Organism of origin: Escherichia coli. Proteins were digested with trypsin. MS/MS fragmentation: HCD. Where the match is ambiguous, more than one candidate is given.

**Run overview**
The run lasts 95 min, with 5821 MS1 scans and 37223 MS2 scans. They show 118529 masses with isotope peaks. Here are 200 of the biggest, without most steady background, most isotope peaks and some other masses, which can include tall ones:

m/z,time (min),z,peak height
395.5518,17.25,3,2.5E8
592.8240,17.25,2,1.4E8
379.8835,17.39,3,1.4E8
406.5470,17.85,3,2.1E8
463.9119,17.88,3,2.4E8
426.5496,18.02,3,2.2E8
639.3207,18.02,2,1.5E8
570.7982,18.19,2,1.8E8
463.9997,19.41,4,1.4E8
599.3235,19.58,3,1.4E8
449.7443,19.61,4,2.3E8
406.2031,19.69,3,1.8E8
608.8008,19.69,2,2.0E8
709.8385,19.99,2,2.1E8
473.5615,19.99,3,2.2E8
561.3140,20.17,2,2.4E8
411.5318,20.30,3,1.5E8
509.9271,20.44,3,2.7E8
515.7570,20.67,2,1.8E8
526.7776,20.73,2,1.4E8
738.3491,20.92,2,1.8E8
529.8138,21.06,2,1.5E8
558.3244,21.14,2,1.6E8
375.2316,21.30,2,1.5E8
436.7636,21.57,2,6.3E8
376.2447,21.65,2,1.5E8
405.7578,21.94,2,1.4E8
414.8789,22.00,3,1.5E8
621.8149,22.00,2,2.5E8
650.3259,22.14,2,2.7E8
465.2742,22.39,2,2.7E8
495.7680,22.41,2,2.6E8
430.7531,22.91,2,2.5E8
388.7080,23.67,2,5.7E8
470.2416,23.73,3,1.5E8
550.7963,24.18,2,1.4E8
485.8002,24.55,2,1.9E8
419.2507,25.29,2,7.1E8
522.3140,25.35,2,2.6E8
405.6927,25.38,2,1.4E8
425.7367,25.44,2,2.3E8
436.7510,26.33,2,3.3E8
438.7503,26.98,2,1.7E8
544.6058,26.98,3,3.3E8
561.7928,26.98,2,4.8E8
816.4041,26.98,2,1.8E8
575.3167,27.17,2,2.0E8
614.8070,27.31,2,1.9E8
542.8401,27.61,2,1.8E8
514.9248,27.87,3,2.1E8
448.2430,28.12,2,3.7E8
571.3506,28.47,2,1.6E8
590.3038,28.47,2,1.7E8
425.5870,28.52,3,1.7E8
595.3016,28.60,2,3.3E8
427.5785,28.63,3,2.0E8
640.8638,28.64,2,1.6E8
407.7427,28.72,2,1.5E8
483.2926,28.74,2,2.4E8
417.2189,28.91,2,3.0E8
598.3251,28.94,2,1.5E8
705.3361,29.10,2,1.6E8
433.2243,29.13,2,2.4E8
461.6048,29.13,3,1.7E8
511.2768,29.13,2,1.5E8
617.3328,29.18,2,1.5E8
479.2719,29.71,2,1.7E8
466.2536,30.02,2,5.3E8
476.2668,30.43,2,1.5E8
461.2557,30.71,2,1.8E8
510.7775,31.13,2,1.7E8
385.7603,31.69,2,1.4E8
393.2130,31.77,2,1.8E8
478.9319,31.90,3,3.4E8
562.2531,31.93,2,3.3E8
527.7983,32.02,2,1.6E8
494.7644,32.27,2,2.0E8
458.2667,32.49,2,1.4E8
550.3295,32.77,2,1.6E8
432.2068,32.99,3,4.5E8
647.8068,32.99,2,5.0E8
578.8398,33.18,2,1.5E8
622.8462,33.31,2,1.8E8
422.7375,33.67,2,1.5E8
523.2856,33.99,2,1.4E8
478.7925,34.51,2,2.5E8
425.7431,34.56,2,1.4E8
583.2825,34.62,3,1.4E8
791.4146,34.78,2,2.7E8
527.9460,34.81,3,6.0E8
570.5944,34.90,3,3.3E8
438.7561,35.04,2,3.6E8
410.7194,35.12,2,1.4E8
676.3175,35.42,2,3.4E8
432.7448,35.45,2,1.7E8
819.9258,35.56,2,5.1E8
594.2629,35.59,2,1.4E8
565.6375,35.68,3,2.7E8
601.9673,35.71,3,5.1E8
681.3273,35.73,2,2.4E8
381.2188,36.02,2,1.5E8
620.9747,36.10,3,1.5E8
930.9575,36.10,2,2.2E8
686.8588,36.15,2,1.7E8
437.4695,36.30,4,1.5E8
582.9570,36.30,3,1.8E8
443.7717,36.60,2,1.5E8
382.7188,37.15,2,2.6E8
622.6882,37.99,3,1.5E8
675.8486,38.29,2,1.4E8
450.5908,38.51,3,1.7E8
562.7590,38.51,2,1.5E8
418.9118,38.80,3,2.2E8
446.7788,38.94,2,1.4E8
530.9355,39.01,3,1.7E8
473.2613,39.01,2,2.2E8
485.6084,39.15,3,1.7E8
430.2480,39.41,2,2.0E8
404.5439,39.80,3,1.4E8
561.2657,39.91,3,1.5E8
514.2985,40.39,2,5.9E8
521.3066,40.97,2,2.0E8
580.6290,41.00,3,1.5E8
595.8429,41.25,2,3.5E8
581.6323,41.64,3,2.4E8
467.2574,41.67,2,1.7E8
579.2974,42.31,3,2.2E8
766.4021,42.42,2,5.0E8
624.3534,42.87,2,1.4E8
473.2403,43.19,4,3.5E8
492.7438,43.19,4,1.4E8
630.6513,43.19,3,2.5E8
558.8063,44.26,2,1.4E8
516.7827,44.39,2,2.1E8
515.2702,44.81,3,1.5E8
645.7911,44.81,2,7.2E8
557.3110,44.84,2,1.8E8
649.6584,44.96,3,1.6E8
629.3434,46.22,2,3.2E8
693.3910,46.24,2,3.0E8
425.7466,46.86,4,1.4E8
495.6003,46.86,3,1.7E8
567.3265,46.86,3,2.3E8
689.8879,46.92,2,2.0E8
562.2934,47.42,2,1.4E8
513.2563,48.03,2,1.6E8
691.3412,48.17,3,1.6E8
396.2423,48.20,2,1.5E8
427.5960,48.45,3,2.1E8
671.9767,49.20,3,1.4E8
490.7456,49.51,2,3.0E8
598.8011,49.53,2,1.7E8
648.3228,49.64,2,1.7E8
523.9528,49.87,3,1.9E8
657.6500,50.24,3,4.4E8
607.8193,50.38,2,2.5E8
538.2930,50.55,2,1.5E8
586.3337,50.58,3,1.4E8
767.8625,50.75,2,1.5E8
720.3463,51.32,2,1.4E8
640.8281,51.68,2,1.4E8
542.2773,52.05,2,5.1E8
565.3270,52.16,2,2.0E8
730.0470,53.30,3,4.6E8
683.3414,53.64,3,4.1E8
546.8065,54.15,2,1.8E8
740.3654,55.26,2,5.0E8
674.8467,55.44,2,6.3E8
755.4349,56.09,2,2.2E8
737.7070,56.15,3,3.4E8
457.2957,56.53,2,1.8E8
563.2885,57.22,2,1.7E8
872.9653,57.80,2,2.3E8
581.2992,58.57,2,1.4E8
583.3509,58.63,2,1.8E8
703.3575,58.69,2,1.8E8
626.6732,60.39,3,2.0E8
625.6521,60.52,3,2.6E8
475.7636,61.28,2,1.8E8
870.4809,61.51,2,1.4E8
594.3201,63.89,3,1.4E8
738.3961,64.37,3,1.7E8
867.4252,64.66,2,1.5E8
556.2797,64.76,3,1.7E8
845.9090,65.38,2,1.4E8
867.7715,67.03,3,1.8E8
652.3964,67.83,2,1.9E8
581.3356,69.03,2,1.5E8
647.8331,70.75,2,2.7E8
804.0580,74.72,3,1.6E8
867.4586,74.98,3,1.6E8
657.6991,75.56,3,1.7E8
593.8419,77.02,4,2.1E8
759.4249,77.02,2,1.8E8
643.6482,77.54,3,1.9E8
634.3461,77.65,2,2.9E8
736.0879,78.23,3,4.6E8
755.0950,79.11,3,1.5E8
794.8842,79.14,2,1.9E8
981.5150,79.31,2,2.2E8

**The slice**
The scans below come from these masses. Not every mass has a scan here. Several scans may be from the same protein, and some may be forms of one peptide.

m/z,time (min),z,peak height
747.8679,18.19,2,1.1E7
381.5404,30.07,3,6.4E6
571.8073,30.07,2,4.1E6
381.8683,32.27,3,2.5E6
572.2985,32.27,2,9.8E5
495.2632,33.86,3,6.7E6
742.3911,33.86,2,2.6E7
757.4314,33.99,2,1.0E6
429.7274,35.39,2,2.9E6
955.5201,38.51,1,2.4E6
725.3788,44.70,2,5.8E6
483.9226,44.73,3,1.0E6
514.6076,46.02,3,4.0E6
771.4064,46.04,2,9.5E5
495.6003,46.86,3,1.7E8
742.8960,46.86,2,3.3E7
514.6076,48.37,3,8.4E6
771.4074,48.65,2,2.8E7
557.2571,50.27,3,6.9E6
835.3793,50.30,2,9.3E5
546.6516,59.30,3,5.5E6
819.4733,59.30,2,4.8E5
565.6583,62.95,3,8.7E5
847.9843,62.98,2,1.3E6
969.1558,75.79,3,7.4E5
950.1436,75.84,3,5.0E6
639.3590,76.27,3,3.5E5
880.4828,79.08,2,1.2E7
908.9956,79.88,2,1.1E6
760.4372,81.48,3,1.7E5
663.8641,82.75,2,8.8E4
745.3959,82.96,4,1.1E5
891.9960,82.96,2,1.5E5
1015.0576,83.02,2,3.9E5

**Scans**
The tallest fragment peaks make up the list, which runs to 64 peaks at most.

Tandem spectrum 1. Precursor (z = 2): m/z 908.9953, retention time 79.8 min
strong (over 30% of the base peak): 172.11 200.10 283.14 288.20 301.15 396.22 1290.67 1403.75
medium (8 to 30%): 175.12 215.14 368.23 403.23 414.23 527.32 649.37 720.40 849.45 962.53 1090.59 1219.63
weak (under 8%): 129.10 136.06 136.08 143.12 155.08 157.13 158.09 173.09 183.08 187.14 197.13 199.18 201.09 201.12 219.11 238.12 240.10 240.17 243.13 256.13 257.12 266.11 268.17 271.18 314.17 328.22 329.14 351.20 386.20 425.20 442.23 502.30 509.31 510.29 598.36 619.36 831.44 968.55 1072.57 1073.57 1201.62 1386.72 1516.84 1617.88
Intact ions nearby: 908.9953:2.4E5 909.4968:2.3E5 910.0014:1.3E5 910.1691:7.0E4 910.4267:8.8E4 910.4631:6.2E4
Explained peaks: 175.12 [y1 +R]; 288.20 [y2 +L]; 403.23 [y3 +D]; 502.30 [y4 +V]; 649.37 [y5 +F]; 720.40 [y6 +A]; 849.45 [y7 +E]; 962.53 [y8 +L]; 1090.59 [y9 +Q]; 1219.63 [y10 +E]; 1290.67 [y11 +A]; 1403.75 [y12 +L]; 1516.84 [y13 +I]; 1617.88 [y14 +T]; 200.10 [b2 +[Carbamidomethyl]-AA]; 301.15 [b3 +T]; 414.23 [b4 +I]; 527.32 [b5 +L]; 598.36 [b6 +A]; 968.55 [b9 +EQL]; 158.09 [y1-NH3]; 271.18 [y2-NH3]; 831.44 [y7-H2O]; 1072.57 [y9-H2O]; 1073.57 [y9-NH3]; 1201.62 [y10-H2O]; 1386.72 [y12-NH3]; 283.14 [b3-H2O]; 396.22 [b4-H2O]; 509.31 [b5-H2O]; 172.11 [a2]; 155.08 [int(AT-H2O)]; 173.09 [int(AT)]; 183.08 [int(AE-H2O)]; 187.14 [int(TI-CO)]; 197.13 [int(TI-H2O)]; 201.09 [int(AE)]; 215.14 [int(TI)]; 219.11 [int(AF)]; 243.13 [int(LE)]; 314.17 [int(LAE)]; 328.22 [int(TIL)]; 329.14 [int(AEQ)]; 442.23 [int(LAEQ)]
Peptide call: [Carbamidomethyl]-AATILAEQLEAFVDLR
Est. probability: 60%
Also possible: another sequence or form [40%]
Source protein: DNA-directed RNA polymerase subunit alpha (rpoA, P0A7Z6), if the peptide is right

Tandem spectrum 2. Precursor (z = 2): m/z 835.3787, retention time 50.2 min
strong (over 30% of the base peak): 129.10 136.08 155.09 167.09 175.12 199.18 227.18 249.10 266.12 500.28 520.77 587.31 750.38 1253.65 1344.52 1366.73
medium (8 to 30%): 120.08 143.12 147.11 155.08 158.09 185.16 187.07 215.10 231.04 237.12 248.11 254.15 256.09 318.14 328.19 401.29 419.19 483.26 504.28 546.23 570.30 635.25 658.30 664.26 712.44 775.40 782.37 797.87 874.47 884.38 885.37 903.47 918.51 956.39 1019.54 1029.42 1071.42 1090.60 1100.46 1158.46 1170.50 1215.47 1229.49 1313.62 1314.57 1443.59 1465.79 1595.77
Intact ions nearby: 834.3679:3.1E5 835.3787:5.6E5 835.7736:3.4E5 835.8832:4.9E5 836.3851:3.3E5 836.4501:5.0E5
Explained peaks: 175.12 [y1 +R]; 500.28 [y4 +PVE]; 587.31 [y5 +S]; 750.38 [y6 +Y]; 1158.46 [y7 +C[Glutathione]]; 1229.49 [y8 +A]; 1344.52 [y9 +D]; 1443.59 [y10 +V]; 227.18 [b2 +LL]; 158.09 [y1-NH3]; 483.26 [y4-NH3]; 199.18 [a2]; 328.19 [int(LVD)]; 136.08 [immonium Y]
Peptide call: LLVDAC[Glutathione]YSPVER
Est. probability: 90%
Source protein: DNA-directed RNA polymerase subunit alpha (rpoA, P0A7Z6)

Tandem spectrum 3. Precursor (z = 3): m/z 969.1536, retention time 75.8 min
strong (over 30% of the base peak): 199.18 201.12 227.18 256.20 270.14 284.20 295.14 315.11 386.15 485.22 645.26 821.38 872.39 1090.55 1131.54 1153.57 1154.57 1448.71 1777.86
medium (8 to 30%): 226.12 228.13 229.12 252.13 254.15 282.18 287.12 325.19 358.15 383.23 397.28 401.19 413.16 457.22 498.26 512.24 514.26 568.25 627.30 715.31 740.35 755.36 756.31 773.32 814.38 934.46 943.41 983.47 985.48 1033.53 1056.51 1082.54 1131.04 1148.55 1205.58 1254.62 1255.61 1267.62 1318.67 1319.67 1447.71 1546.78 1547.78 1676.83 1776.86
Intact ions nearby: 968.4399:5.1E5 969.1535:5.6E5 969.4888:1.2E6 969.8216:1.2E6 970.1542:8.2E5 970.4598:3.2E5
Explained peaks: 498.26 [y4]; 627.30 [y5 +E]; 821.38 [y6 +H[Carbamidomethyl]]; 934.46 [y7 +L]; 1033.53 [y8 +V]; 1090.55 [y9 +G]; 1205.58 [y10 +D]; 1318.67 [y11 +I]; 1447.71 [y12 +E]; 1546.78 [y13 +V]; 1776.86 [y15 +TE]; 1131.04 [y20^2]; 227.18 [b2 +IL]; 199.18 [a2]; 315.11 [int(PGC[Carbamidomethyl])]; 386.15 [int(PGC[Carbamidomethyl]A)]; 485.22 [int(PGC[Carbamidomethyl]AV)]; 1319.67 [y11 isotope]; 1448.71 [y12 isotope]; 1547.78 [y13 isotope]; 1777.86 [y15 isotope]
Peptide call: ILLSSMPGC[Carbamidomethyl]AVTEVEIDGVLH[Carbamidomethyl]EYSTK
Est. probability: 90%
Source protein: DNA-directed RNA polymerase subunit alpha (rpoA, P0A7Z6)

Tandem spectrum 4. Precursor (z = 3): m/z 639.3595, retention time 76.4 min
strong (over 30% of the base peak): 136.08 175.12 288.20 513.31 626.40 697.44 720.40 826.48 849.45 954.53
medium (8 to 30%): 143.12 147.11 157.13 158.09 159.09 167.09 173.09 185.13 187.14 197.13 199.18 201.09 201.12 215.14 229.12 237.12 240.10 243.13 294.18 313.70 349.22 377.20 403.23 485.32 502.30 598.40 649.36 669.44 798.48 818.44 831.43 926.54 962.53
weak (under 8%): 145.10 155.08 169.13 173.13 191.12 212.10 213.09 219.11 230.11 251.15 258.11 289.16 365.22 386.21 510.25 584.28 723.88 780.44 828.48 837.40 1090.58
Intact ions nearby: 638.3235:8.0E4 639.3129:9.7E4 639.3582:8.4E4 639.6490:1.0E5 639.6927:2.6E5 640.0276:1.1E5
Explained peaks: 175.12 [y1 +R]; 288.20 [y2 +L]; 403.23 [y3 +D]; 502.30 [y4 +V]; 649.36 [y5 +F]; 720.40 [y6 +A]; 849.45 [y7 +E]; 962.53 [y8 +L]; 1090.58 [y9 +Q]; 513.31 [b5]; 626.40 [b6 +L]; 313.70 [b6^2]; 697.44 [b7 +A]; 349.22 [b7^2]; 826.48 [b8 +E]; 954.53 [b9 +Q]; 158.09 [y1-NH3]; 386.21 [y3-NH3]; 485.32 [a5]; 598.40 [a6]; 669.44 [a7]; 798.48 [a8]; 926.54 [a9]; 145.10 [int(AT-CO)]; 155.08 [int(AT-H2O)]; 157.13 [int(LA-CO)]; 173.09 [int(AT)]; 185.13 [int(LA)]; 187.14 [int(TI-CO)]; 191.12 [int(AF-CO)]; 197.13 [int(TI-H2O)]; 201.09 [int(AE)]; 201.12 [int(DL-CO)]; 215.14 [int(TI)]; 219.11 [int(AF)]; 229.12 [int(DL)]; 230.11 [int(EQ-CO)]; 240.10 [int(EQ-H2O)]; 243.13 [int(LE)]; 258.11 [int(EQ)]
Peptide call: RAATILAEQLEAFVDLR
Est. probability: 99%
Source protein: DNA-directed RNA polymerase subunit alpha (rpoA, P0A7Z6)

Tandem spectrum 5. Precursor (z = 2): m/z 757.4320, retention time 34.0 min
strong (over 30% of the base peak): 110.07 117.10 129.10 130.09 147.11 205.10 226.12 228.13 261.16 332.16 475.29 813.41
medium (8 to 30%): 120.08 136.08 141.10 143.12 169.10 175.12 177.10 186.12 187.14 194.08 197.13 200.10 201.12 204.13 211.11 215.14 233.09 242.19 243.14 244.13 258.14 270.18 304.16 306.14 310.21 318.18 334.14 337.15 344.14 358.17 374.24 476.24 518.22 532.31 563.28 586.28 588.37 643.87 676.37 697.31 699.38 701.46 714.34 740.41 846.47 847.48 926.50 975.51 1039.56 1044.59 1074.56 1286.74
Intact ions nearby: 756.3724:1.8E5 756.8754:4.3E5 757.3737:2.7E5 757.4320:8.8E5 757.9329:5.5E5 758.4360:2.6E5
Explained peaks: 147.11 [y1 +K]; 261.16 [y2 +N]; 374.24 [y3 +L]; 475.29 [y4 +T]; 588.37 [y5 +L]; 701.46 [y6 +I]; 1044.59 [y9 +DEV]; 1286.74 [y11 +GK[Carbamidomethyl]]; 643.87 [y11^2]; 228.13 [b2 +VQ]; 714.34 [b6]; 813.41 [b7 +V]; 926.50 [b8 +I]; 129.10 [y1-H2O]; 130.09 [y1-NH3]; 244.13 [y2-NH3]; 699.38 [y12-NH3^2]; 211.11 [b2-NH3]; 697.31 [b6-NH3]; 344.14 [int(DEV)]; 358.17 [int(GK[Carbamidomethyl]D)]
Peptide call: VQGK[Carbamidomethyl]DEVILTLNK
Est. probability: 70%
Also possible: another sequence or form [30%]
Source protein: DNA-directed RNA polymerase subunit alpha (rpoA, P0A7Z6), if the peptide is right

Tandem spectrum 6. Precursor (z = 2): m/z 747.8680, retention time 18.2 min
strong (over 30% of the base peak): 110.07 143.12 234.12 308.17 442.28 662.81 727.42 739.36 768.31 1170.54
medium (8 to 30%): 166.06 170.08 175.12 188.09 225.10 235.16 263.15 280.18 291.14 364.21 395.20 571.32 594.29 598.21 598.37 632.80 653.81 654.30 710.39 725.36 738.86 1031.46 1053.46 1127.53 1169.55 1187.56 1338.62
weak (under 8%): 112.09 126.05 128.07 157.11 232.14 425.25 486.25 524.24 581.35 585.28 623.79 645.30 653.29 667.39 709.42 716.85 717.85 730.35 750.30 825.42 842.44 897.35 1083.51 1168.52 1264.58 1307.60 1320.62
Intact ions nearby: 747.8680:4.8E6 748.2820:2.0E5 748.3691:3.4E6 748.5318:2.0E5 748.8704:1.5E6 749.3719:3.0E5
Explained peaks: 175.12 [y1 +R]; 232.14 [y2 +G]; 442.28 [y4 +PI]; 598.37 [y5 +R]; 727.42 [y6 +E]; 364.21 [y6^2]; 842.44 [y7 +D]; 486.25 [y8^2 +E]; 1187.56 [y10 +SE]; 594.29 [y10^2]; 662.81 [y11^2 +H]; 308.17 [b2 +[Carbamidomethyl]-IH]; 395.20 [b3 +S]; 524.24 [b4 +E]; 653.29 [b5 +E]; 768.31 [b6 +D]; 897.35 [b7 +E]; 1053.46 [b8 +R]; 1320.62 [b11 +PIG]; 157.11 [y1-H2O]; 425.25 [y4-NH3]; 581.35 [y5-NH3]; 710.39 [y6-NH3]; 825.42 [y7-NH3]; 1083.51 [y9-NH3]; 1169.55 [y10-H2O]; 1170.54 [y10-NH3]; 585.28 [y10-H2O^2]; 1307.60 [y11-NH3]; 653.81 [y11-H2O^2]; 654.30 [y11-NH3^2]; 750.30 [b6-H2O]; 623.79 [b10-NH3^2]; 143.12 [a1]; 280.18 [a2]; 738.86 [prec-H2O^2]; 739.36 [prec-NH3^2]; 225.10 [int(HS)]; 110.07 [immonium H]; 112.09 [immonium R-NH3]
Peptide call: [Carbamidomethyl]-IHSEEDERPIGR
Est. probability: 80%
Also possible: another sequence or form [20%]
Source protein: DNA-directed RNA polymerase subunit alpha (rpoA, P0A7Z6), if the peptide is right

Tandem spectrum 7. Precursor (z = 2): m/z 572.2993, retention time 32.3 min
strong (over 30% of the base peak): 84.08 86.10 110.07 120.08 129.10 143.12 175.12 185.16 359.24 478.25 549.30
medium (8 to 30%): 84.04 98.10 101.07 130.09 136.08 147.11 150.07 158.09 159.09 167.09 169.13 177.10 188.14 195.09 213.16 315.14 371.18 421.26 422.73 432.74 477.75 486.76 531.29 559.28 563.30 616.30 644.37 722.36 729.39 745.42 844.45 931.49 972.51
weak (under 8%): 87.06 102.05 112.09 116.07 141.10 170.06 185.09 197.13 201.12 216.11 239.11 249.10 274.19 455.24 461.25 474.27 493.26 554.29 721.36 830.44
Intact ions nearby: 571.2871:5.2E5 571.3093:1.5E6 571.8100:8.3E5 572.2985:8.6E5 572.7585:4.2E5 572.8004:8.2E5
Explained peaks: 175.12 [y1 +R]; 359.24 [y3 +AL]; 474.27 [y4 +N[Deamidated]]; 531.29 [y5 +G]; 644.37 [y6 +L]; 745.42 [y7 +T]; 158.09 [y1-NH3]; 432.74 [y8-H2O^2]; 461.25 [y9-H2O^2]; 177.10 [a2]; 563.30 [prec-H2O^2]; 86.10 [immonium L/I]; 110.07 [immonium H]; 112.09 [immonium R-NH3]; 120.08 [immonium F]
Peptide call: GFGHTLGN[Deamidated]ALR
Est. probability: 99%
Source protein: DNA-directed RNA polymerase subunit alpha (rpoA, P0A7Z6)

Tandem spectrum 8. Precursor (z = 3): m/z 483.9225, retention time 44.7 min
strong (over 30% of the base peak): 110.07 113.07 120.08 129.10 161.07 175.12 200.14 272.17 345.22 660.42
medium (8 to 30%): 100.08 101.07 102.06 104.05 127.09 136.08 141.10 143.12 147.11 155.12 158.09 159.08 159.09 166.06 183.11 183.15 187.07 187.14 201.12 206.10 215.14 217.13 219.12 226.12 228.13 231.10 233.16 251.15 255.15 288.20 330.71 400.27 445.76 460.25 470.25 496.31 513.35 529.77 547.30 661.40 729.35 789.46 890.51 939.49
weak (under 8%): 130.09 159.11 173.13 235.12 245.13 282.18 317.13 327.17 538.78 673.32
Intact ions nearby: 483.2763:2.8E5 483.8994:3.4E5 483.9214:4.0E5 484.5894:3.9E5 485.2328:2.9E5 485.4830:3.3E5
Explained peaks: 175.12 [y1 +R]; 272.17 [y2 +P]; 400.27 [y3 +K]; 513.35 [y4 +L]; 660.42 [y5 +F]; 330.71 [y5^2]; 789.46 [y6 +E]; 890.51 [y7 +T]; 445.76 [y7^2]; 317.13 [b2 +[Carbamidomethyl]-MQ]; 158.09 [y1-NH3]; 255.15 [y2-NH3]; 161.07 [a1]; 101.07 [immonium Q]; 102.06 [immonium E]; 104.05 [immonium M]; 120.08 [immonium F]
Peptide call: [Carbamidomethyl]-MQGSVTEFLKPR
Est. probability: 70%
Also possible: another sequence or form [30%]
Source protein: DNA-directed RNA polymerase subunit alpha (rpoA, P0A7Z6), if the peptide is right

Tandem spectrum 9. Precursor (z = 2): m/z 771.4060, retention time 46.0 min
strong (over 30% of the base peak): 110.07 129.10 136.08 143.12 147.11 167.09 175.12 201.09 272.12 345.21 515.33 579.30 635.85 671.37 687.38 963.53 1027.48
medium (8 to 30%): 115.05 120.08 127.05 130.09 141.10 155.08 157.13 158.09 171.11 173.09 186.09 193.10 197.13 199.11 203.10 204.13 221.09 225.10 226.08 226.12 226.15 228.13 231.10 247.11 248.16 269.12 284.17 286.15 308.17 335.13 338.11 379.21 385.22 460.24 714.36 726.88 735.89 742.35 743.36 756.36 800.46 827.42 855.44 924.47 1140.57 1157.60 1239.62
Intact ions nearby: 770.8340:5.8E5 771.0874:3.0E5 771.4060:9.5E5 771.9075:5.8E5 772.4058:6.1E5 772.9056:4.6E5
Explained peaks: 175.12 [y1 +R]; 515.33 [y4 +LVQ]; 687.38 [y6 +GD]; 800.46 [y7 +I]; 963.53 [y8 +Y]; 1157.60 [y9 +H[Carbamidomethyl]]; 579.30 [y9^2]; 635.85 [y10^2 +I]; 671.37 [y11^2 +A]; 735.89 [y12^2 +E]; 201.09 [b2 +AE]; 272.12 [b3 +A]; 742.35 [b6 +IH[Carbamidomethyl]Y]; 855.44 [b7 +I]; 1027.48 [b9 +GD]; 1140.57 [b10 +L]; 158.09 [y1-NH3]; 286.15 [y2-NH3]; 385.22 [y3-NH3]; 726.88 [y12-H2O^2]; 173.09 [a2]; 714.36 [a6]; 143.12 [int(IG-CO)]; 171.11 [int(IG)]; 228.13 [int(VQ)]; 308.17 [int(IH[Carbamidomethyl])]; 379.21 [int(AIH[Carbamidomethyl])]; 110.07 [immonium H]; 136.08 [immonium Y]
Peptide call: AEAIH[Carbamidomethyl]YIGDLVQR
Est. probability: 90%
Source protein: DNA-directed RNA polymerase subunit alpha (rpoA, P0A7Z6)

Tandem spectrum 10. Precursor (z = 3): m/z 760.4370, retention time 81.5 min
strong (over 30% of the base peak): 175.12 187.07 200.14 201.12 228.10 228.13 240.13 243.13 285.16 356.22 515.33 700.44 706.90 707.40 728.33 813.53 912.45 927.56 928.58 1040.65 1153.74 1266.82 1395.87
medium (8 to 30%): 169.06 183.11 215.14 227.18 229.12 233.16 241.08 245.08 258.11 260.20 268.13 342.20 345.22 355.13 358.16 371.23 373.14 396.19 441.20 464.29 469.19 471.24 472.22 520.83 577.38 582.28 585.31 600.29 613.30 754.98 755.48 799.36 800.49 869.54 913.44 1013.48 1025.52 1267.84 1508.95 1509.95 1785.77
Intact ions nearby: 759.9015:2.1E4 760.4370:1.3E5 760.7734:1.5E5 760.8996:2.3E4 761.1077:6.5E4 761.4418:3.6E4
Explained peaks: 175.12 [y1 +R]; 345.22 [y3 +AV]; 515.33 [y5 +GL]; 700.44 [y6 +K[Carbamidomethyl]]; 813.53 [y7 +L]; 927.56 [y8 +N]; 464.29 [y8^2]; 1040.65 [y9 +L]; 520.83 [y9^2]; 1153.74 [y10 +L]; 577.38 [y10^2]; 1266.82 [y11 +I]; 1395.87 [y12 +E]; 1508.95 [y13 +L]; 754.98 [y13^2]; 187.07 [b2 +EG]; 1013.48 [b9]; 169.06 [b2-H2O]; 268.13 [b3-H2O]; 396.19 [b4-H2O]; 200.14 [int(VQ-CO)]; 201.12 [int(DI-CO)]; 215.14 [int(LE-CO)]; 227.18 [int(IL)]; 228.13 [int(VQ)]; 229.12 [int(DI)]; 243.13 [int(LE)]; 245.08 [int(ED)]; 258.11 [int(QE)]; 285.16 [int(GVQ)]; 342.20 [int(DIL)]; 355.13 [int(QED-H2O)]; 356.22 [int(ILE)]; 358.16 [int(EDI)]; 373.14 [int(QED)]; 471.24 [int(EDIL)]; 755.48 [y13^2 isotope]; 1509.95 [y13 isotope]
Peptide call: EGVQEDILEILLNLK[Carbamidomethyl]GLAVR
Est. probability: 75%
Also possible: another sequence or form [25%]
Source protein: DNA-directed RNA polymerase subunit alpha (rpoA, P0A7Z6), if the peptide is right

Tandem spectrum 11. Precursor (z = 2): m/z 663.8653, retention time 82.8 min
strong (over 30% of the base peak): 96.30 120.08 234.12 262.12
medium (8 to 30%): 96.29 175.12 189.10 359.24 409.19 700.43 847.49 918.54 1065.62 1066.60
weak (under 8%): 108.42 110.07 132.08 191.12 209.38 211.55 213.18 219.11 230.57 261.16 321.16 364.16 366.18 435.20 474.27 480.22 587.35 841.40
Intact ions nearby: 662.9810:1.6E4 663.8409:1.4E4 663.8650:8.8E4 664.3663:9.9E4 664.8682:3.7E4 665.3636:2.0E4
Explained peaks: 175.12 [y1 +R]; 359.24 [y3 +AL]; 474.27 [y4 +D]; 587.35 [y5 +L]; 700.43 [y6 +I]; 847.49 [y7 +F]; 918.54 [y8 +A]; 1065.62 [y9 +F]; 262.12 [b2 +[Carbamidomethyl]-GF]; 409.19 [b3 +F]; 480.22 [b4 +A]; 234.12 [a2]; 191.12 [int(FA-CO)]; 219.11 [int(FA)]; 261.16 [int(FI)]; 366.18 [int(FFA)]; 120.08 [immonium F]
Peptide call: [Carbamidomethyl]-GFFAFILDALR
Est. probability: 70%
Also possible: another sequence or form [30%]
Source protein: Acetylornithine deacetylase (argE, Q8X742), if the peptide is right

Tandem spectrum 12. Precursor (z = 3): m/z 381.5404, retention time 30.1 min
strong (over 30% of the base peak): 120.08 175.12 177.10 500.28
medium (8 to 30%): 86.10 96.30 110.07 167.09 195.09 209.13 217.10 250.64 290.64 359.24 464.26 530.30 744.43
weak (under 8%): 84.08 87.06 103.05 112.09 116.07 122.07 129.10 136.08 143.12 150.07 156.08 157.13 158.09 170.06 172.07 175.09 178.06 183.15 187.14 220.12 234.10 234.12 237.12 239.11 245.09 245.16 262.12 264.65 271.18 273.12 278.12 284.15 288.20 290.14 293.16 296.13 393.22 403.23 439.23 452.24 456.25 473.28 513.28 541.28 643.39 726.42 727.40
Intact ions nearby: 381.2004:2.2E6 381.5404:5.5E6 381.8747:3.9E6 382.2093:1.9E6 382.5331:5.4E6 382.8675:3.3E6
Compared with scan 7, this peptide measures about 0.98 Da lighter. The peaks in common include scan 7's y1 and y3. Moved by the same mass: scan 7's y4 to 473.28, y5 to 530.30, y6 to 643.39, y7 to 744.43.
Explained peaks: 175.12 [y1 +R]; 288.20 [y2 +L]; 359.24 [y3 +A]; 473.28 [y4 +N]; 530.30 [y5 +G]; 643.39 [y6 +L]; 744.43 [y7 +T]; 262.12 [b3 +GFG]; 158.09 [y1-NH3]; 271.18 [y2-NH3]; 456.25 [y4-NH3]; 513.28 [y5-NH3]; 726.42 [y7-H2O]; 727.40 [y7-NH3]; 177.10 [a2]; 234.12 [a3]; 167.09 [int(GH-CO)]; 172.07 [int(GN)]; 195.09 [int(GH)]; 239.11 [int(HT)]; 278.12 [int(GHT-H2O)]; 296.13 [int(GHT)]; 86.10 [immonium L/I]; 87.06 [immonium N]; 110.07 [immonium H]; 112.09 [immonium R-NH3]; 120.08 [immonium F]
Peptide call: GFGHTLGNALR
Est. probability: 99%
Source protein: DNA-directed RNA polymerase subunit alpha (rpoA, P0A7Z6)

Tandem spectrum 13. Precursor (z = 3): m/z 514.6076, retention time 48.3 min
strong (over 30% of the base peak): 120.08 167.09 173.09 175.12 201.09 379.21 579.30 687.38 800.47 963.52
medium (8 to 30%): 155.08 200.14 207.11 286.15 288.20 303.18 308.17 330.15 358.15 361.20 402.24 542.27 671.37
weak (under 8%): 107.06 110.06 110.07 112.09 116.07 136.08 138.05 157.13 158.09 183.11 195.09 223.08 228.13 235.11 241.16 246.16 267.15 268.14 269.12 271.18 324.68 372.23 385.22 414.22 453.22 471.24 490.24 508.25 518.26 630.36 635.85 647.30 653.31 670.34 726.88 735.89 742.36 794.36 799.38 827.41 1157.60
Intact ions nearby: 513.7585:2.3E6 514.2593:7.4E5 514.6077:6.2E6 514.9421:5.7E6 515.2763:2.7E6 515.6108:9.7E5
The same neutral mass as scan 9, at another charge, but 2 min later. The peaks in common include that scan's y6, y7, y8, y9, y9^2, y10^2, y11^2 and y12^2.
Explained peaks: 175.12 [y1 +R]; 303.18 [y2 +Q]; 402.24 [y3 +V]; 630.36 [y5 +DL]; 687.38 [y6 +G]; 800.47 [y7 +I]; 963.52 [y8 +Y]; 1157.60 [y9 +H[Carbamidomethyl]]; 579.30 [y9^2]; 635.85 [y10^2 +I]; 671.37 [y11^2 +A]; 735.89 [y12^2 +E]; 201.09 [b2 +AE]; 742.36 [b6]; 158.09 [y1-NH3]; 286.15 [y2-NH3]; 385.22 [y3-NH3]; 670.34 [y6-NH3]; 726.88 [y12-H2O^2]; 173.09 [a2]; 200.14 [int(VQ-CO)]; 228.13 [int(VQ)]; 308.17 [int(IH[Carbamidomethyl])]; 330.15 [int(H[Carbamidomethyl]Y-CO)]; 358.15 [int(H[Carbamidomethyl]Y)]; 379.21 [int(AIH[Carbamidomethyl])]; 471.24 [int(IH[Carbamidomethyl]Y)]; 508.25 [int(EAIH[Carbamidomethyl])]; 542.27 [int(AIH[Carbamidomethyl]Y)]; 110.07 [immonium H]; 112.09 [immonium R-NH3]; 136.08 [immonium Y]
Peptide call: AEAIH[Carbamidomethyl]YIGDLVQR
Est. probability: 90%
Source protein: DNA-directed RNA polymerase subunit alpha (rpoA, P0A7Z6)

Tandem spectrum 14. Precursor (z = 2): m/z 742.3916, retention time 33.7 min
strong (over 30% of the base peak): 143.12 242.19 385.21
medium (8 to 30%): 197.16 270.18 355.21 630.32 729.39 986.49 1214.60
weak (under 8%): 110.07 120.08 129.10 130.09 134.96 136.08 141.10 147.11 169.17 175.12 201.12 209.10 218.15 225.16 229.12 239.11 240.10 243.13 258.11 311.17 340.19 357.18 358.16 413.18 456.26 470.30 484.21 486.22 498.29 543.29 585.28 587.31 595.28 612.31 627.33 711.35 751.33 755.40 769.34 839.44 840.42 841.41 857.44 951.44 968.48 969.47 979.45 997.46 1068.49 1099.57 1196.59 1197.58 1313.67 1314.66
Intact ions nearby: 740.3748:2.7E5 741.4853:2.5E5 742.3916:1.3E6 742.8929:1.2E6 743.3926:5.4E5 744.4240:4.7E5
Explained peaks: 147.11 [y1 +K]; 218.15 [y2 +A]; 355.21 [y3 +H]; 456.26 [y4 +T]; 543.29 [y5 +S]; 630.32 [y6 +S]; 729.39 [y7 +V]; 857.44 [y8 +Q]; 986.49 [y9 +E]; 1099.57 [y10 +I]; 1214.60 [y11 +D]; 1313.67 [y12 +V]; 270.18 [b2 +[Carbamidomethyl]-LV]; 385.21 [b3 +D]; 498.29 [b4 +I]; 627.33 [b5 +E]; 755.40 [b6 +Q]; 129.10 [y1-H2O]; 130.09 [y1-NH3]; 201.12 [y2-NH3]; 612.31 [y6-H2O]; 839.44 [y8-H2O]; 840.42 [y8-NH3]; 968.48 [y9-H2O]; 969.47 [y9-NH3]; 1196.59 [y11-H2O]; 143.12 [a1]; 242.19 [a2]; 470.30 [a4]; 209.10 [int(HA)]; 229.12 [int(DI)]; 239.11 [int(TH)]; 240.10 [int(EQ-H2O)]; 243.13 [int(IE)]; 258.11 [int(EQ)]; 357.18 [int(EQV)]; 358.16 [int(DIE)]; 413.18 [int(SSTH)]; 486.22 [int(DIEQ)]; 110.07 [immonium H]; 1197.58 [y11-H2O isotope]
Peptide call: [Carbamidomethyl]-LVDIEQVSSTHAK
Est. probability: 85%
Also possible: another sequence or form [15%]
Source protein: DNA-directed RNA polymerase subunit alpha (rpoA, P0A7Z6)

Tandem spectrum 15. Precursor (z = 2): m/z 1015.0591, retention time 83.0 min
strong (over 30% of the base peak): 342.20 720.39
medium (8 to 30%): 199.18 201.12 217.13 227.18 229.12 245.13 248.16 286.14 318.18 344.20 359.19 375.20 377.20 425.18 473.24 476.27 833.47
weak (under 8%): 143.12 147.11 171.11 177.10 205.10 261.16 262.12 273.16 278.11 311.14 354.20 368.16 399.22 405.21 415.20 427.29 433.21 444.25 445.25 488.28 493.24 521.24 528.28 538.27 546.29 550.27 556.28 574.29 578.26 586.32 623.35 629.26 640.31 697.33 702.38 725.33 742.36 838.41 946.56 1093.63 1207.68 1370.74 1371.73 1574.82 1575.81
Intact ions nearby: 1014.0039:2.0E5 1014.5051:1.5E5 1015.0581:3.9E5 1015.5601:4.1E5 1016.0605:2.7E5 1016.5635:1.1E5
Explained peaks: 147.11 [y1 +K]; 248.16 [y2 +T]; 377.20 [y3 +E]; 476.27 [y4 +V]; 720.39 [y6 +PF]; 833.47 [y7 +I]; 946.56 [y8 +L]; 1093.63 [y9 +F]; 1207.68 [y10 +N]; 1370.74 [y11 +Y]; 1574.82 [y13 +GF]; 227.18 [b2 +LL]; 342.20 [b3 +D]; 359.19 [y3-H2O]; 702.38 [y6-H2O]; 199.18 [a2]; 143.12 [int(IG-CO)]; 171.11 [int(IG)]; 177.10 [int(GF-CO)]; 201.12 [int(LD-CO)]; 205.10 [int(GF)]; 217.13 [int(PF-CO)]; 229.12 [int(LD)]; 245.13 [int(PF)]; 261.16 [int(FL)]; 262.12 [int(NF)]; 278.11 [int(YN)]; 286.14 [int(DIG)]; 311.14 [int(FY)]; 318.18 [int(IGF)]; 344.20 [int(PFV)]; 368.16 [int(GFY)]; 375.20 [int(NFL)]; 399.22 [int(LDIG)]; 425.18 [int(FYN)]; 433.21 [int(DIGF)]; 473.24 [int(PFVE)]; 488.28 [int(NFLI)]; 538.27 [int(YNFL)]; 574.29 [int(PFVET)]; 1371.73 [y11 isotope]; 1575.81 [y13 isotope]
Peptide call: LLDIGFYNFLIPFVETK
Est. probability: 99%
Source protein: 5-keto-4-deoxy-D-glucarate aldolase (garL, Q8XAE3)

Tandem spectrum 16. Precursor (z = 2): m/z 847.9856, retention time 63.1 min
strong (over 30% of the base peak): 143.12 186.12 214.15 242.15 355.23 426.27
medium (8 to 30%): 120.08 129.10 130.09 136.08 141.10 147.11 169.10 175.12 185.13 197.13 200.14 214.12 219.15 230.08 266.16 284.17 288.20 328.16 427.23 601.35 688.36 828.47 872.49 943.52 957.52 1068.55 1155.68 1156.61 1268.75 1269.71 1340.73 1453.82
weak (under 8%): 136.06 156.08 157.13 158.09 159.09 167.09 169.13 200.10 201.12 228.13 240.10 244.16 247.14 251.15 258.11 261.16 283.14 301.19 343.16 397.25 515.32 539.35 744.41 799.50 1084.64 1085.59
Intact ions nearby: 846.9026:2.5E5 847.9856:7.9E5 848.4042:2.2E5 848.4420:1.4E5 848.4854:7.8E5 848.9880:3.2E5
Explained peaks: 147.11 [y1 +K]; 284.17 [y2 +H]; 397.25 [y3 +I]; 601.35 [y5 +GF]; 828.47 [y8 +GGI]; 957.52 [y9 +E]; 1156.61 [y11 +AQ]; 1340.73 [y13 +AL]; 1453.82 [y14 +I]; 242.15 [b2 +[Carbamidomethyl]-LA]; 355.23 [b3 +I]; 426.27 [b4 +A]; 539.35 [b5 +L]; 129.10 [y1-H2O]; 130.09 [y1-NH3]; 266.16 [y2-H2O]; 1068.55 [y10-NH3]; 143.12 [a1]; 214.15 [a2]; 157.13 [int(AI-CO)]; 185.13 [int(AI)]; 200.10 [int(AQ)]; 228.13 [int(GGI)]; 240.10 [int(QE-H2O)]; 251.15 [int(IH)]; 258.11 [int(QE)]; 261.16 [int(FI)]; 120.08 [immonium F]
Peptide call: [Carbamidomethyl]-LAIALAQEGGIGFIHK
Est. probability: 75%
Also possible: another sequence or form [25%]
Source protein: Inosine-5'-monophosphate dehydrogenase (guaB, P0ADG8), if the peptide is right

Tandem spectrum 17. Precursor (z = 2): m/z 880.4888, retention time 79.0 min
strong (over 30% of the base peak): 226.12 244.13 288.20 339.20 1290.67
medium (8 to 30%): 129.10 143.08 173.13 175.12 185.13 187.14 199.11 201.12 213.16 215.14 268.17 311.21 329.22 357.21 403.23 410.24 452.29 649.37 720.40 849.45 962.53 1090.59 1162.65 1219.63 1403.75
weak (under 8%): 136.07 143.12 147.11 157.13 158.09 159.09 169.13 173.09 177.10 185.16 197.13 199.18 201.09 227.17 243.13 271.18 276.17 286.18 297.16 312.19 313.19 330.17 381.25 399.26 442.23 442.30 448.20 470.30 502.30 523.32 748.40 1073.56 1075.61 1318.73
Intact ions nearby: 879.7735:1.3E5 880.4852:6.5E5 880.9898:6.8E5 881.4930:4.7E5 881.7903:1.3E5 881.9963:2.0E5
Against scan 4, this peptide measures about 156.09 Da lighter. Recurring here: that scan's y2, y3, y4, y5, y6, y7, y8 and y9. Shifted by that mass: scan 4's b5 to 357.21 (b4 here), b6 to 470.30 (b5 here).
Explained peaks: 175.12 [y1 +R]; 288.20 [y2 +L]; 403.23 [y3 +D]; 502.30 [y4 +V]; 649.37 [y5 +F]; 720.40 [y6 +A]; 849.45 [y7 +E]; 962.53 [y8 +L]; 1090.59 [y9 +Q]; 1219.63 [y10 +E]; 1290.67 [y11 +A]; 1403.75 [y12 +L]; 143.08 [b2 +AA]; 244.13 [b3 +T]; 357.21 [b4 +I]; 470.30 [b5 +L]; 158.09 [y1-NH3]; 271.18 [y2-NH3]; 1073.56 [y9-NH3]; 226.12 [b3-H2O]; 339.20 [b4-H2O]; 452.29 [b5-H2O]; 523.32 [b6-H2O]; 329.22 [a4]; 442.30 [a5]; 157.13 [int(LA-CO)]; 173.09 [int(AT)]; 185.13 [int(LA)]; 187.14 [int(TI-CO)]; 197.13 [int(TI-H2O)]; 199.18 [int(IL-CO)]; 201.09 [int(AE)]; 215.14 [int(TI)]; 227.17 [int(IL)]; 243.13 [int(LE)]; 268.17 [int(ATI-H2O)]; 286.18 [int(ATI)]; 399.26 [int(ATIL)]; 442.23 [int(LAEQ)]
Peptide call: AATILAEQLEAFVDLR
Est. probability: 90%
Source protein: DNA-directed RNA polymerase subunit alpha (rpoA, P0A7Z6)

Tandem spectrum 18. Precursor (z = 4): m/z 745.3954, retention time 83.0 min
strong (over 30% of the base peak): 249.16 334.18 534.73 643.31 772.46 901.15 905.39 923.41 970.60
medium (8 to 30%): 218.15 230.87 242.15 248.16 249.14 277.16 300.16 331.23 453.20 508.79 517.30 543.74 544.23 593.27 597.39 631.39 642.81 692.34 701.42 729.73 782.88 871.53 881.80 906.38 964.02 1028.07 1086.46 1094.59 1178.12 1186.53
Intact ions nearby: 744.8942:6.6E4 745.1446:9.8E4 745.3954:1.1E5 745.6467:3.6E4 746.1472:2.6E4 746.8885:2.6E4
Explained peaks: 248.16 [y2 +TK]; 508.79 [y9^2]; 964.02 [y17^2]; 1028.07 [y18^2 +K]; 881.80 [y24^3]; 277.16 [b2 +LY]; 334.18 [b3 +G]; 1178.12 [y21-NH3^2]; 692.34 [b13-H2O^2]; 249.16 [a2]; 300.16 [int(LDA)]
Peptide call: LYGLGTADMKGFFAFILDALRDVDVTK with an M+2 precursor
Est. probability: 60%
Also possible: another sequence or form [40%]
Source protein: Acetylornithine deacetylase (argE, Q8X742), if the peptide is right

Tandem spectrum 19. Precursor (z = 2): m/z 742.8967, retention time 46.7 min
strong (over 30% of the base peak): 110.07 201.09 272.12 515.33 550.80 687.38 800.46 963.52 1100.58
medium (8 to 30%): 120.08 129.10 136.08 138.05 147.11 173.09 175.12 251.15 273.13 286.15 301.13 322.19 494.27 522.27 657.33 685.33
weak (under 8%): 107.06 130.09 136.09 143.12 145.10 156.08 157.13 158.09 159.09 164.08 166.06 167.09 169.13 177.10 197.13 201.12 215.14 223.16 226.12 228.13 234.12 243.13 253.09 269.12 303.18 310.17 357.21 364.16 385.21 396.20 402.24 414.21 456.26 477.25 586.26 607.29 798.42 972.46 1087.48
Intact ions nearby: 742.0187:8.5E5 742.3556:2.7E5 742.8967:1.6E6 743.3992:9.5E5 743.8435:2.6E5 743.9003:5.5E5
Relative to scan 9, the neutral mass is about 57.02 Da lighter. Shared peaks include scan 9's b2, b3, y1, y4, y6, y7 and y8. Shifted by that mass, divided by the ion's charge: scan 9's b6 to 685.33, b7 to 798.42, y9 to 1100.58, y9^2 to 550.80.
Explained peaks: 175.12 [y1 +R]; 303.18 [y2 +Q]; 402.24 [y3 +V]; 515.33 [y4 +L]; 687.38 [y6 +GD]; 800.46 [y7 +I]; 963.52 [y8 +Y]; 1100.58 [y9 +H]; 550.80 [y9^2]; 201.09 [b2 +AE]; 272.12 [b3 +A]; 385.21 [b4 +I]; 522.27 [b5 +H]; 685.33 [b6 +Y]; 798.42 [b7 +I]; 158.09 [y1-NH3]; 173.09 [a2]; 357.21 [a4]; 494.27 [a5]; 657.33 [a6]; 223.16 [int(IH-CO)]; 228.13 [int(VQ)]; 251.15 [int(IH)]; 273.13 [int(HY-CO)]; 301.13 [int(HY)]; 322.19 [int(AIH)]; 414.21 [int(IHY)]; 110.07 [immonium H]; 136.08 [immonium Y]
Peptide call: AEAIHYIGDLVQR
Est. probability: 99%
Source protein: DNA-directed RNA polymerase subunit alpha (rpoA, P0A7Z6)

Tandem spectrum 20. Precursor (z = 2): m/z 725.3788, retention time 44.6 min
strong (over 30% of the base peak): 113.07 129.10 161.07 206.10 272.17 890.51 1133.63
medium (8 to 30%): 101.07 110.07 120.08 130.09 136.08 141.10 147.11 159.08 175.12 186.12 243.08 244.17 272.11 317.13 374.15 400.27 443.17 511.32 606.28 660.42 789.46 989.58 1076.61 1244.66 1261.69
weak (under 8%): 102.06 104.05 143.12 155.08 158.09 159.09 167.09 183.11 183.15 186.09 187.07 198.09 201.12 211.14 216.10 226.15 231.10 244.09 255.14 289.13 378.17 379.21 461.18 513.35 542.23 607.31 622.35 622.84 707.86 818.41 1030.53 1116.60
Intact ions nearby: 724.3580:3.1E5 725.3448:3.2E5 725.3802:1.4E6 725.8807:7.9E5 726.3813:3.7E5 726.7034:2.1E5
Explained peaks: 175.12 [y1 +R]; 272.17 [y2 +P]; 400.27 [y3 +K]; 513.35 [y4 +L]; 660.42 [y5 +F]; 789.46 [y6 +E]; 890.51 [y7 +T]; 989.58 [y8 +V]; 1076.61 [y9 +S]; 1133.63 [y10 +G]; 1261.69 [y11 +Q]; 317.13 [b2 +[Carbamidomethyl]-MQ]; 374.15 [b3 +G]; 461.18 [b4 +S]; 158.09 [y1-NH3]; 255.14 [y2-NH3]; 1116.60 [y10-NH3]; 1244.66 [y11-NH3]; 622.35 [y11-H2O^2]; 622.84 [y11-NH3^2]; 443.17 [b4-H2O]; 542.23 [b5-H2O]; 161.07 [a1]; 289.13 [a2]; 183.11 [int(VT-H2O)]; 186.09 [int(QG)]; 201.12 [int(VT)]; 226.15 [int(KP)]; 231.10 [int(TE)]; 378.17 [int(TEF)]; 101.07 [immonium Q]; 102.06 [immonium E]; 104.05 [immonium M]; 120.08 [immonium F]
Peptide call: [Carbamidomethyl]-MQGSVTEFLKPR
Est. probability: 85%
Also possible: another sequence or form [15%]
Source protein: DNA-directed RNA polymerase subunit alpha (rpoA, P0A7Z6)

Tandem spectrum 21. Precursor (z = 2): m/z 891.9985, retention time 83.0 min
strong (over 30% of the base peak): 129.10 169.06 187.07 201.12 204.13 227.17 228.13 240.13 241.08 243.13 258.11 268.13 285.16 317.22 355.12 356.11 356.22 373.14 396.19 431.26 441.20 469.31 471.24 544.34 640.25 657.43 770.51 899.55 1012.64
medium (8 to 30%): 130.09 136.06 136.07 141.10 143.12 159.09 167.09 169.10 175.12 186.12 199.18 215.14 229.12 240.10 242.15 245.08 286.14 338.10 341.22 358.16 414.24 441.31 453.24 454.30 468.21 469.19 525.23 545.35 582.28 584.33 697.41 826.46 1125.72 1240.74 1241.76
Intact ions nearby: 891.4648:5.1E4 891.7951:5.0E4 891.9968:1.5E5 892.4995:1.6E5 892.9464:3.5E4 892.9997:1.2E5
Explained peaks: -
Peptide call: unassigned

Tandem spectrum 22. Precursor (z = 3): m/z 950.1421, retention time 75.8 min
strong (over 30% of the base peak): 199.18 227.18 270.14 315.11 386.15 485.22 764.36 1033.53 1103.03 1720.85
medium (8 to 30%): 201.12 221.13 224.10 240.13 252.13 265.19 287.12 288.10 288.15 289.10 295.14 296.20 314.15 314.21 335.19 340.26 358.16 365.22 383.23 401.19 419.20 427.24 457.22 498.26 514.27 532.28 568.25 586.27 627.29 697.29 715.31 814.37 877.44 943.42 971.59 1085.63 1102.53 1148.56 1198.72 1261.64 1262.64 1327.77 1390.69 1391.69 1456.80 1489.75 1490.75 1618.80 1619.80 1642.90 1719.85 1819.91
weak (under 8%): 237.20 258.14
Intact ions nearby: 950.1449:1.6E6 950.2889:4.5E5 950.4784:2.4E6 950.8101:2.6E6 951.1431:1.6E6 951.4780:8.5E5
Compared with scan 3, this peptide measures about 57.03 Da lighter. The peaks in common include scan 3's b2 and y4. Shifted by that mass: scan 3's y6 to 764.36, y7 to 877.44, y9 to 1033.53, y10 to 1148.56, y11 to 1261.64.
Explained peaks: 335.19 [y3 +STK]; 498.26 [y4 +Y]; 314.15 [y5^2 +E]; 764.36 [y6 +H]; 877.44 [y7 +L]; 1033.53 [y9 +GV]; 1148.56 [y10 +D]; 1261.64 [y11 +I]; 1390.69 [y12 +E]; 1489.75 [y13 +V]; 1618.80 [y14 +E]; 1719.85 [y15 +T]; 1102.53 [y20^2]; 227.18 [b2 +IL]; 340.26 [b3 +L]; 199.18 [a2]; 270.14 [int(LSS-H2O)]; 288.15 [int(LSS)]; 289.10 [int(GC[Carbamidomethyl]A)]; 296.20 [int(LLS-H2O)]; 314.21 [int(LLS)]; 315.11 [int(PGC[Carbamidomethyl])]; 386.15 [int(PGC[Carbamidomethyl]A)]; 419.20 [int(LSSM)]; 485.22 [int(PGC[Carbamidomethyl]AV)]; 586.27 [int(PGC[Carbamidomethyl]AVT)]; 1262.64 [y11 isotope]; 1391.69 [y12 isotope]; 1490.75 [y13 isotope]; 1619.80 [y14 isotope]; 1720.85 [y15 isotope]
Peptide call: ILLSSMPGC[Carbamidomethyl]AVTEVEIDGVLHEYSTK
Est. probability: 99%
Source protein: DNA-directed RNA polymerase subunit alpha (rpoA, P0A7Z6)

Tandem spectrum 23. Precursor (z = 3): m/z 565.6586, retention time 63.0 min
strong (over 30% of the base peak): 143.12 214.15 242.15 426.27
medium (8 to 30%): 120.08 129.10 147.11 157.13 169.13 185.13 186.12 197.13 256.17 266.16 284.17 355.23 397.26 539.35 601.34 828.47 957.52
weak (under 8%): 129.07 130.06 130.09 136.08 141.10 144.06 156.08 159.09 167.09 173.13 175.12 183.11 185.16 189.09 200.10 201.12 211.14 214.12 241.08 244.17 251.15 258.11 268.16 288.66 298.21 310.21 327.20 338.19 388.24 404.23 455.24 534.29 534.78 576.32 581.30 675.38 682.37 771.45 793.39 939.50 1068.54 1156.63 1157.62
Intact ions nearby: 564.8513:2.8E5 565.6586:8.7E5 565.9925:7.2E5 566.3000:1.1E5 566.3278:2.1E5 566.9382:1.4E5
Explained peaks: 147.11 [y1 +K]; 284.17 [y2 +H]; 397.26 [y3 +I]; 601.34 [y5 +GF]; 771.45 [y7 +GI]; 828.47 [y8 +G]; 957.52 [y9 +E]; 242.15 [b2 +[Carbamidomethyl]-LA]; 355.23 [b3 +I]; 426.27 [b4 +A]; 539.35 [b5 +L]; 129.10 [y1-H2O]; 130.09 [y1-NH3]; 266.16 [y2-H2O]; 939.50 [y9-H2O]; 1068.54 [y10-NH3]; 534.29 [y10-H2O^2]; 534.78 [y10-NH3^2]; 143.12 [a1]; 214.15 [a2]; 157.13 [int(AI-CO)]; 185.13 [int(AI)]; 200.10 [int(AQ)]; 251.15 [int(IH)]; 256.17 [int(AIA)]; 258.11 [int(QE)]; 298.21 [int(IAL)]; 455.24 [int(GFIH)]; 120.08 [immonium F]
Peptide call: [Carbamidomethyl]-LAIALAQEGGIGFIHK
Est. probability: 70%
Also possible: another sequence or form [30%]
Source protein: Inosine-5'-monophosphate dehydrogenase (guaB, P0ADG8), if the peptide is right

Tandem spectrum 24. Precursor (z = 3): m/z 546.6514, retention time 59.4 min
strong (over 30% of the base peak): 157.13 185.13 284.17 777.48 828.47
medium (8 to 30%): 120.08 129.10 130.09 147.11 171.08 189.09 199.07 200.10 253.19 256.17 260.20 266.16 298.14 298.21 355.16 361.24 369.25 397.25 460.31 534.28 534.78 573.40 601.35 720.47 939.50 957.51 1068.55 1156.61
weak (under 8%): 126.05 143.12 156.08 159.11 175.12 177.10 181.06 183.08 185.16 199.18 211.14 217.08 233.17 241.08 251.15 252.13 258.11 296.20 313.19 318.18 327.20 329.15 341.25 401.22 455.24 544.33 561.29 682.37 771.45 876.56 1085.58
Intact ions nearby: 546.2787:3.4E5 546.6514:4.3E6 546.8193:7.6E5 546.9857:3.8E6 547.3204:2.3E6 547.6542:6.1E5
Explained peaks: 147.11 [y1 +K]; 284.17 [y2 +H]; 397.25 [y3 +I]; 544.33 [y4 +F]; 601.35 [y5 +G]; 771.45 [y7 +GI]; 828.47 [y8 +G]; 957.51 [y9 +E]; 1085.58 [y10 +Q]; 1156.61 [y11 +A]; 185.13 [b2 +LA]; 298.21 [b3 +I]; 369.25 [b4 +A]; 129.10 [y1-H2O]; 130.09 [y1-NH3]; 266.16 [y2-H2O]; 939.50 [y9-H2O]; 1068.55 [y10-NH3]; 534.28 [y10-H2O^2]; 534.78 [y10-NH3^2]; 157.13 [a2]; 341.25 [a4]; 200.10 [int(AQ)]; 251.15 [int(IH)]; 256.17 [int(AIA)]; 258.11 [int(QE)]; 313.19 [int(LAQ)]; 318.18 [int(IGF)]; 329.15 [int(AQE)]; 120.08 [immonium F]
Peptide call: LAIALAQEGGIGFIHK
Est. probability: 99%
Source protein: Inosine-5'-monophosphate dehydrogenase (guaB, P0ADG8)
Probable second peptide in the scan: ESVGFLVTIK/2 at m/z 546.82, with 217.08 [b2]; 260.20 [y2]; 361.24 [y3]; 460.31 [y4]; 573.40 [y5]; 720.47 [y6]; 777.48 [y7]; 876.56 [y8]

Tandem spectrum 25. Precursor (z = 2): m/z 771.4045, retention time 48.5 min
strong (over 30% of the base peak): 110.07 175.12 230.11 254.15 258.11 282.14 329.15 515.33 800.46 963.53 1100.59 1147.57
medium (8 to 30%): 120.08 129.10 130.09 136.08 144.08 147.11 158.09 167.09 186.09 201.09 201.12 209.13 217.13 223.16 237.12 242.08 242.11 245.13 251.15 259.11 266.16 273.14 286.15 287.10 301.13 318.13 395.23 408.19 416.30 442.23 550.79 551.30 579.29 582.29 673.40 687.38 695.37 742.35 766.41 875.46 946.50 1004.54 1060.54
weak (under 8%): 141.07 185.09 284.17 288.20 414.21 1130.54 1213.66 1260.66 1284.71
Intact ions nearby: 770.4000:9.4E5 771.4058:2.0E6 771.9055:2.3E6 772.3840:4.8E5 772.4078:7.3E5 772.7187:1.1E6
Same precursor as scan 9, but 3 min later. A modification may sit on another residue here, which would move the fragments between the two sites. Recurring here: that scan's b6, y1, y4, y6, y7 and y8.
Explained peaks: 175.12 [y1 +R]; 515.33 [y4 +LVQ]; 687.38 [y6 +GD]; 800.46 [y7 +I]; 963.53 [y8 +Y]; 1100.59 [y9 +H]; 550.79 [y9^2]; 1213.66 [y10 +I]; 1284.71 [y11 +A]; 258.11 [b2 +[Carbamidomethyl]-AE]; 329.15 [b3 +A]; 442.23 [b4 +I]; 579.29 [b5 +H]; 742.35 [b6 +Y]; 158.09 [y1-NH3]; 286.15 [y2-NH3]; 946.50 [y8-NH3]; 230.11 [a2]; 551.30 [a5]; 201.09 [int(EA)]; 223.16 [int(IH-CO)]; 251.15 [int(IH)]; 273.14 [int(HY-CO)]; 301.13 [int(HY)]; 414.21 [int(IHY)]; 110.07 [immonium H]; 136.08 [immonium Y]
Peptide call: [Carbamidomethyl]-AEAIHYIGDLVQR
Est. probability: 70%
Also possible: another sequence or form [30%]
Source protein: DNA-directed RNA polymerase subunit alpha (rpoA, P0A7Z6), if the peptide is right

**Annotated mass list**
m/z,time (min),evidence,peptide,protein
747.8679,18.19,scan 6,[Carbamidomethyl]-IHSEEDERPIGR (uncertain),"rpoA, if the peptide is right"
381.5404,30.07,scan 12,GFGHTLGNALR,rpoA
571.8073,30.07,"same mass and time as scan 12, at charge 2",GFGHTLGNALR,rpoA
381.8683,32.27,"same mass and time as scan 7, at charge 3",GFGHTLGN[Deamidated]ALR,rpoA
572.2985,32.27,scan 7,GFGHTLGN[Deamidated]ALR,rpoA
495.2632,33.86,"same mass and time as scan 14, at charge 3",[Carbamidomethyl]-LVDIEQVSSTHAK,rpoA
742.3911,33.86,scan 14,[Carbamidomethyl]-LVDIEQVSSTHAK,rpoA
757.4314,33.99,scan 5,VQGK[Carbamidomethyl]DEVILTLNK (uncertain),"rpoA, if the peptide is right"
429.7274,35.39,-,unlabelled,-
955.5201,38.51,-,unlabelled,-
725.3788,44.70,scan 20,[Carbamidomethyl]-MQGSVTEFLKPR,rpoA
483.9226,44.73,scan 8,[Carbamidomethyl]-MQGSVTEFLKPR (uncertain),"rpoA, if the peptide is right"
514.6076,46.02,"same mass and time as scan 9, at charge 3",AEAIH[Carbamidomethyl]YIGDLVQR,rpoA
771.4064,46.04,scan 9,AEAIH[Carbamidomethyl]YIGDLVQR,rpoA
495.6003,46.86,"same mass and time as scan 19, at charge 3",AEAIHYIGDLVQR,rpoA
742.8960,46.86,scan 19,AEAIHYIGDLVQR,rpoA
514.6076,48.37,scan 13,AEAIH[Carbamidomethyl]YIGDLVQR,rpoA
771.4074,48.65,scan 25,[Carbamidomethyl]-AEAIHYIGDLVQR (uncertain),"rpoA, if the peptide is right"
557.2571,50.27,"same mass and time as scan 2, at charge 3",LLVDAC[Glutathione]YSPVER,rpoA
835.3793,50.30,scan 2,LLVDAC[Glutathione]YSPVER,rpoA
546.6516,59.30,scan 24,LAIALAQEGGIGFIHK,guaB
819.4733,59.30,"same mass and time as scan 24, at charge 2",LAIALAQEGGIGFIHK,guaB
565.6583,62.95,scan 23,[Carbamidomethyl]-LAIALAQEGGIGFIHK (uncertain),"guaB, if the peptide is right"
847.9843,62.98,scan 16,[Carbamidomethyl]-LAIALAQEGGIGFIHK (uncertain),"guaB, if the peptide is right"
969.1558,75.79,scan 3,ILLSSMPGC[Carbamidomethyl]AVTEVEIDGVLH[Carbamidomethyl]EYSTK,rpoA
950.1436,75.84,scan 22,ILLSSMPGC[Carbamidomethyl]AVTEVEIDGVLHEYSTK,rpoA
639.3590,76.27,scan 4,RAATILAEQLEAFVDLR,rpoA
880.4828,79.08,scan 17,AATILAEQLEAFVDLR,rpoA
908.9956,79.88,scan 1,[Carbamidomethyl]-AATILAEQLEAFVDLR (uncertain),"rpoA, if the peptide is right"
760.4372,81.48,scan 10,EGVQEDILEILLNLK[Carbamidomethyl]GLAVR (uncertain),"rpoA, if the peptide is right"
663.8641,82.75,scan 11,[Carbamidomethyl]-GFFAFILDALR (uncertain),"argE, if the peptide is right"
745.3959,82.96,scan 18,LYGLGTADMKGFFAFILDALRDVDVTK with an M+2 precursor (uncertain),"argE, if the peptide is right"
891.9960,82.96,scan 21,unlabelled,-
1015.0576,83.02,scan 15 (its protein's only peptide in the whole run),LLDIGFYNFLIPFVETK,garL (rests on one peptide)

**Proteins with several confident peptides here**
- Scans 2, 3, 4, 7, 9, 12, 13, 14, 17, 19, 20 and 22: 8 peptides of DNA-directed RNA polymerase subunit alpha (rpoA, P0A7Z6). These scans cover residues 1-25, 34-44, 46-71, 171-182, 219-235 and 272-284 of its 329 residues. Scans 1, 5, 6, 8, 10 and 25 may belong here too.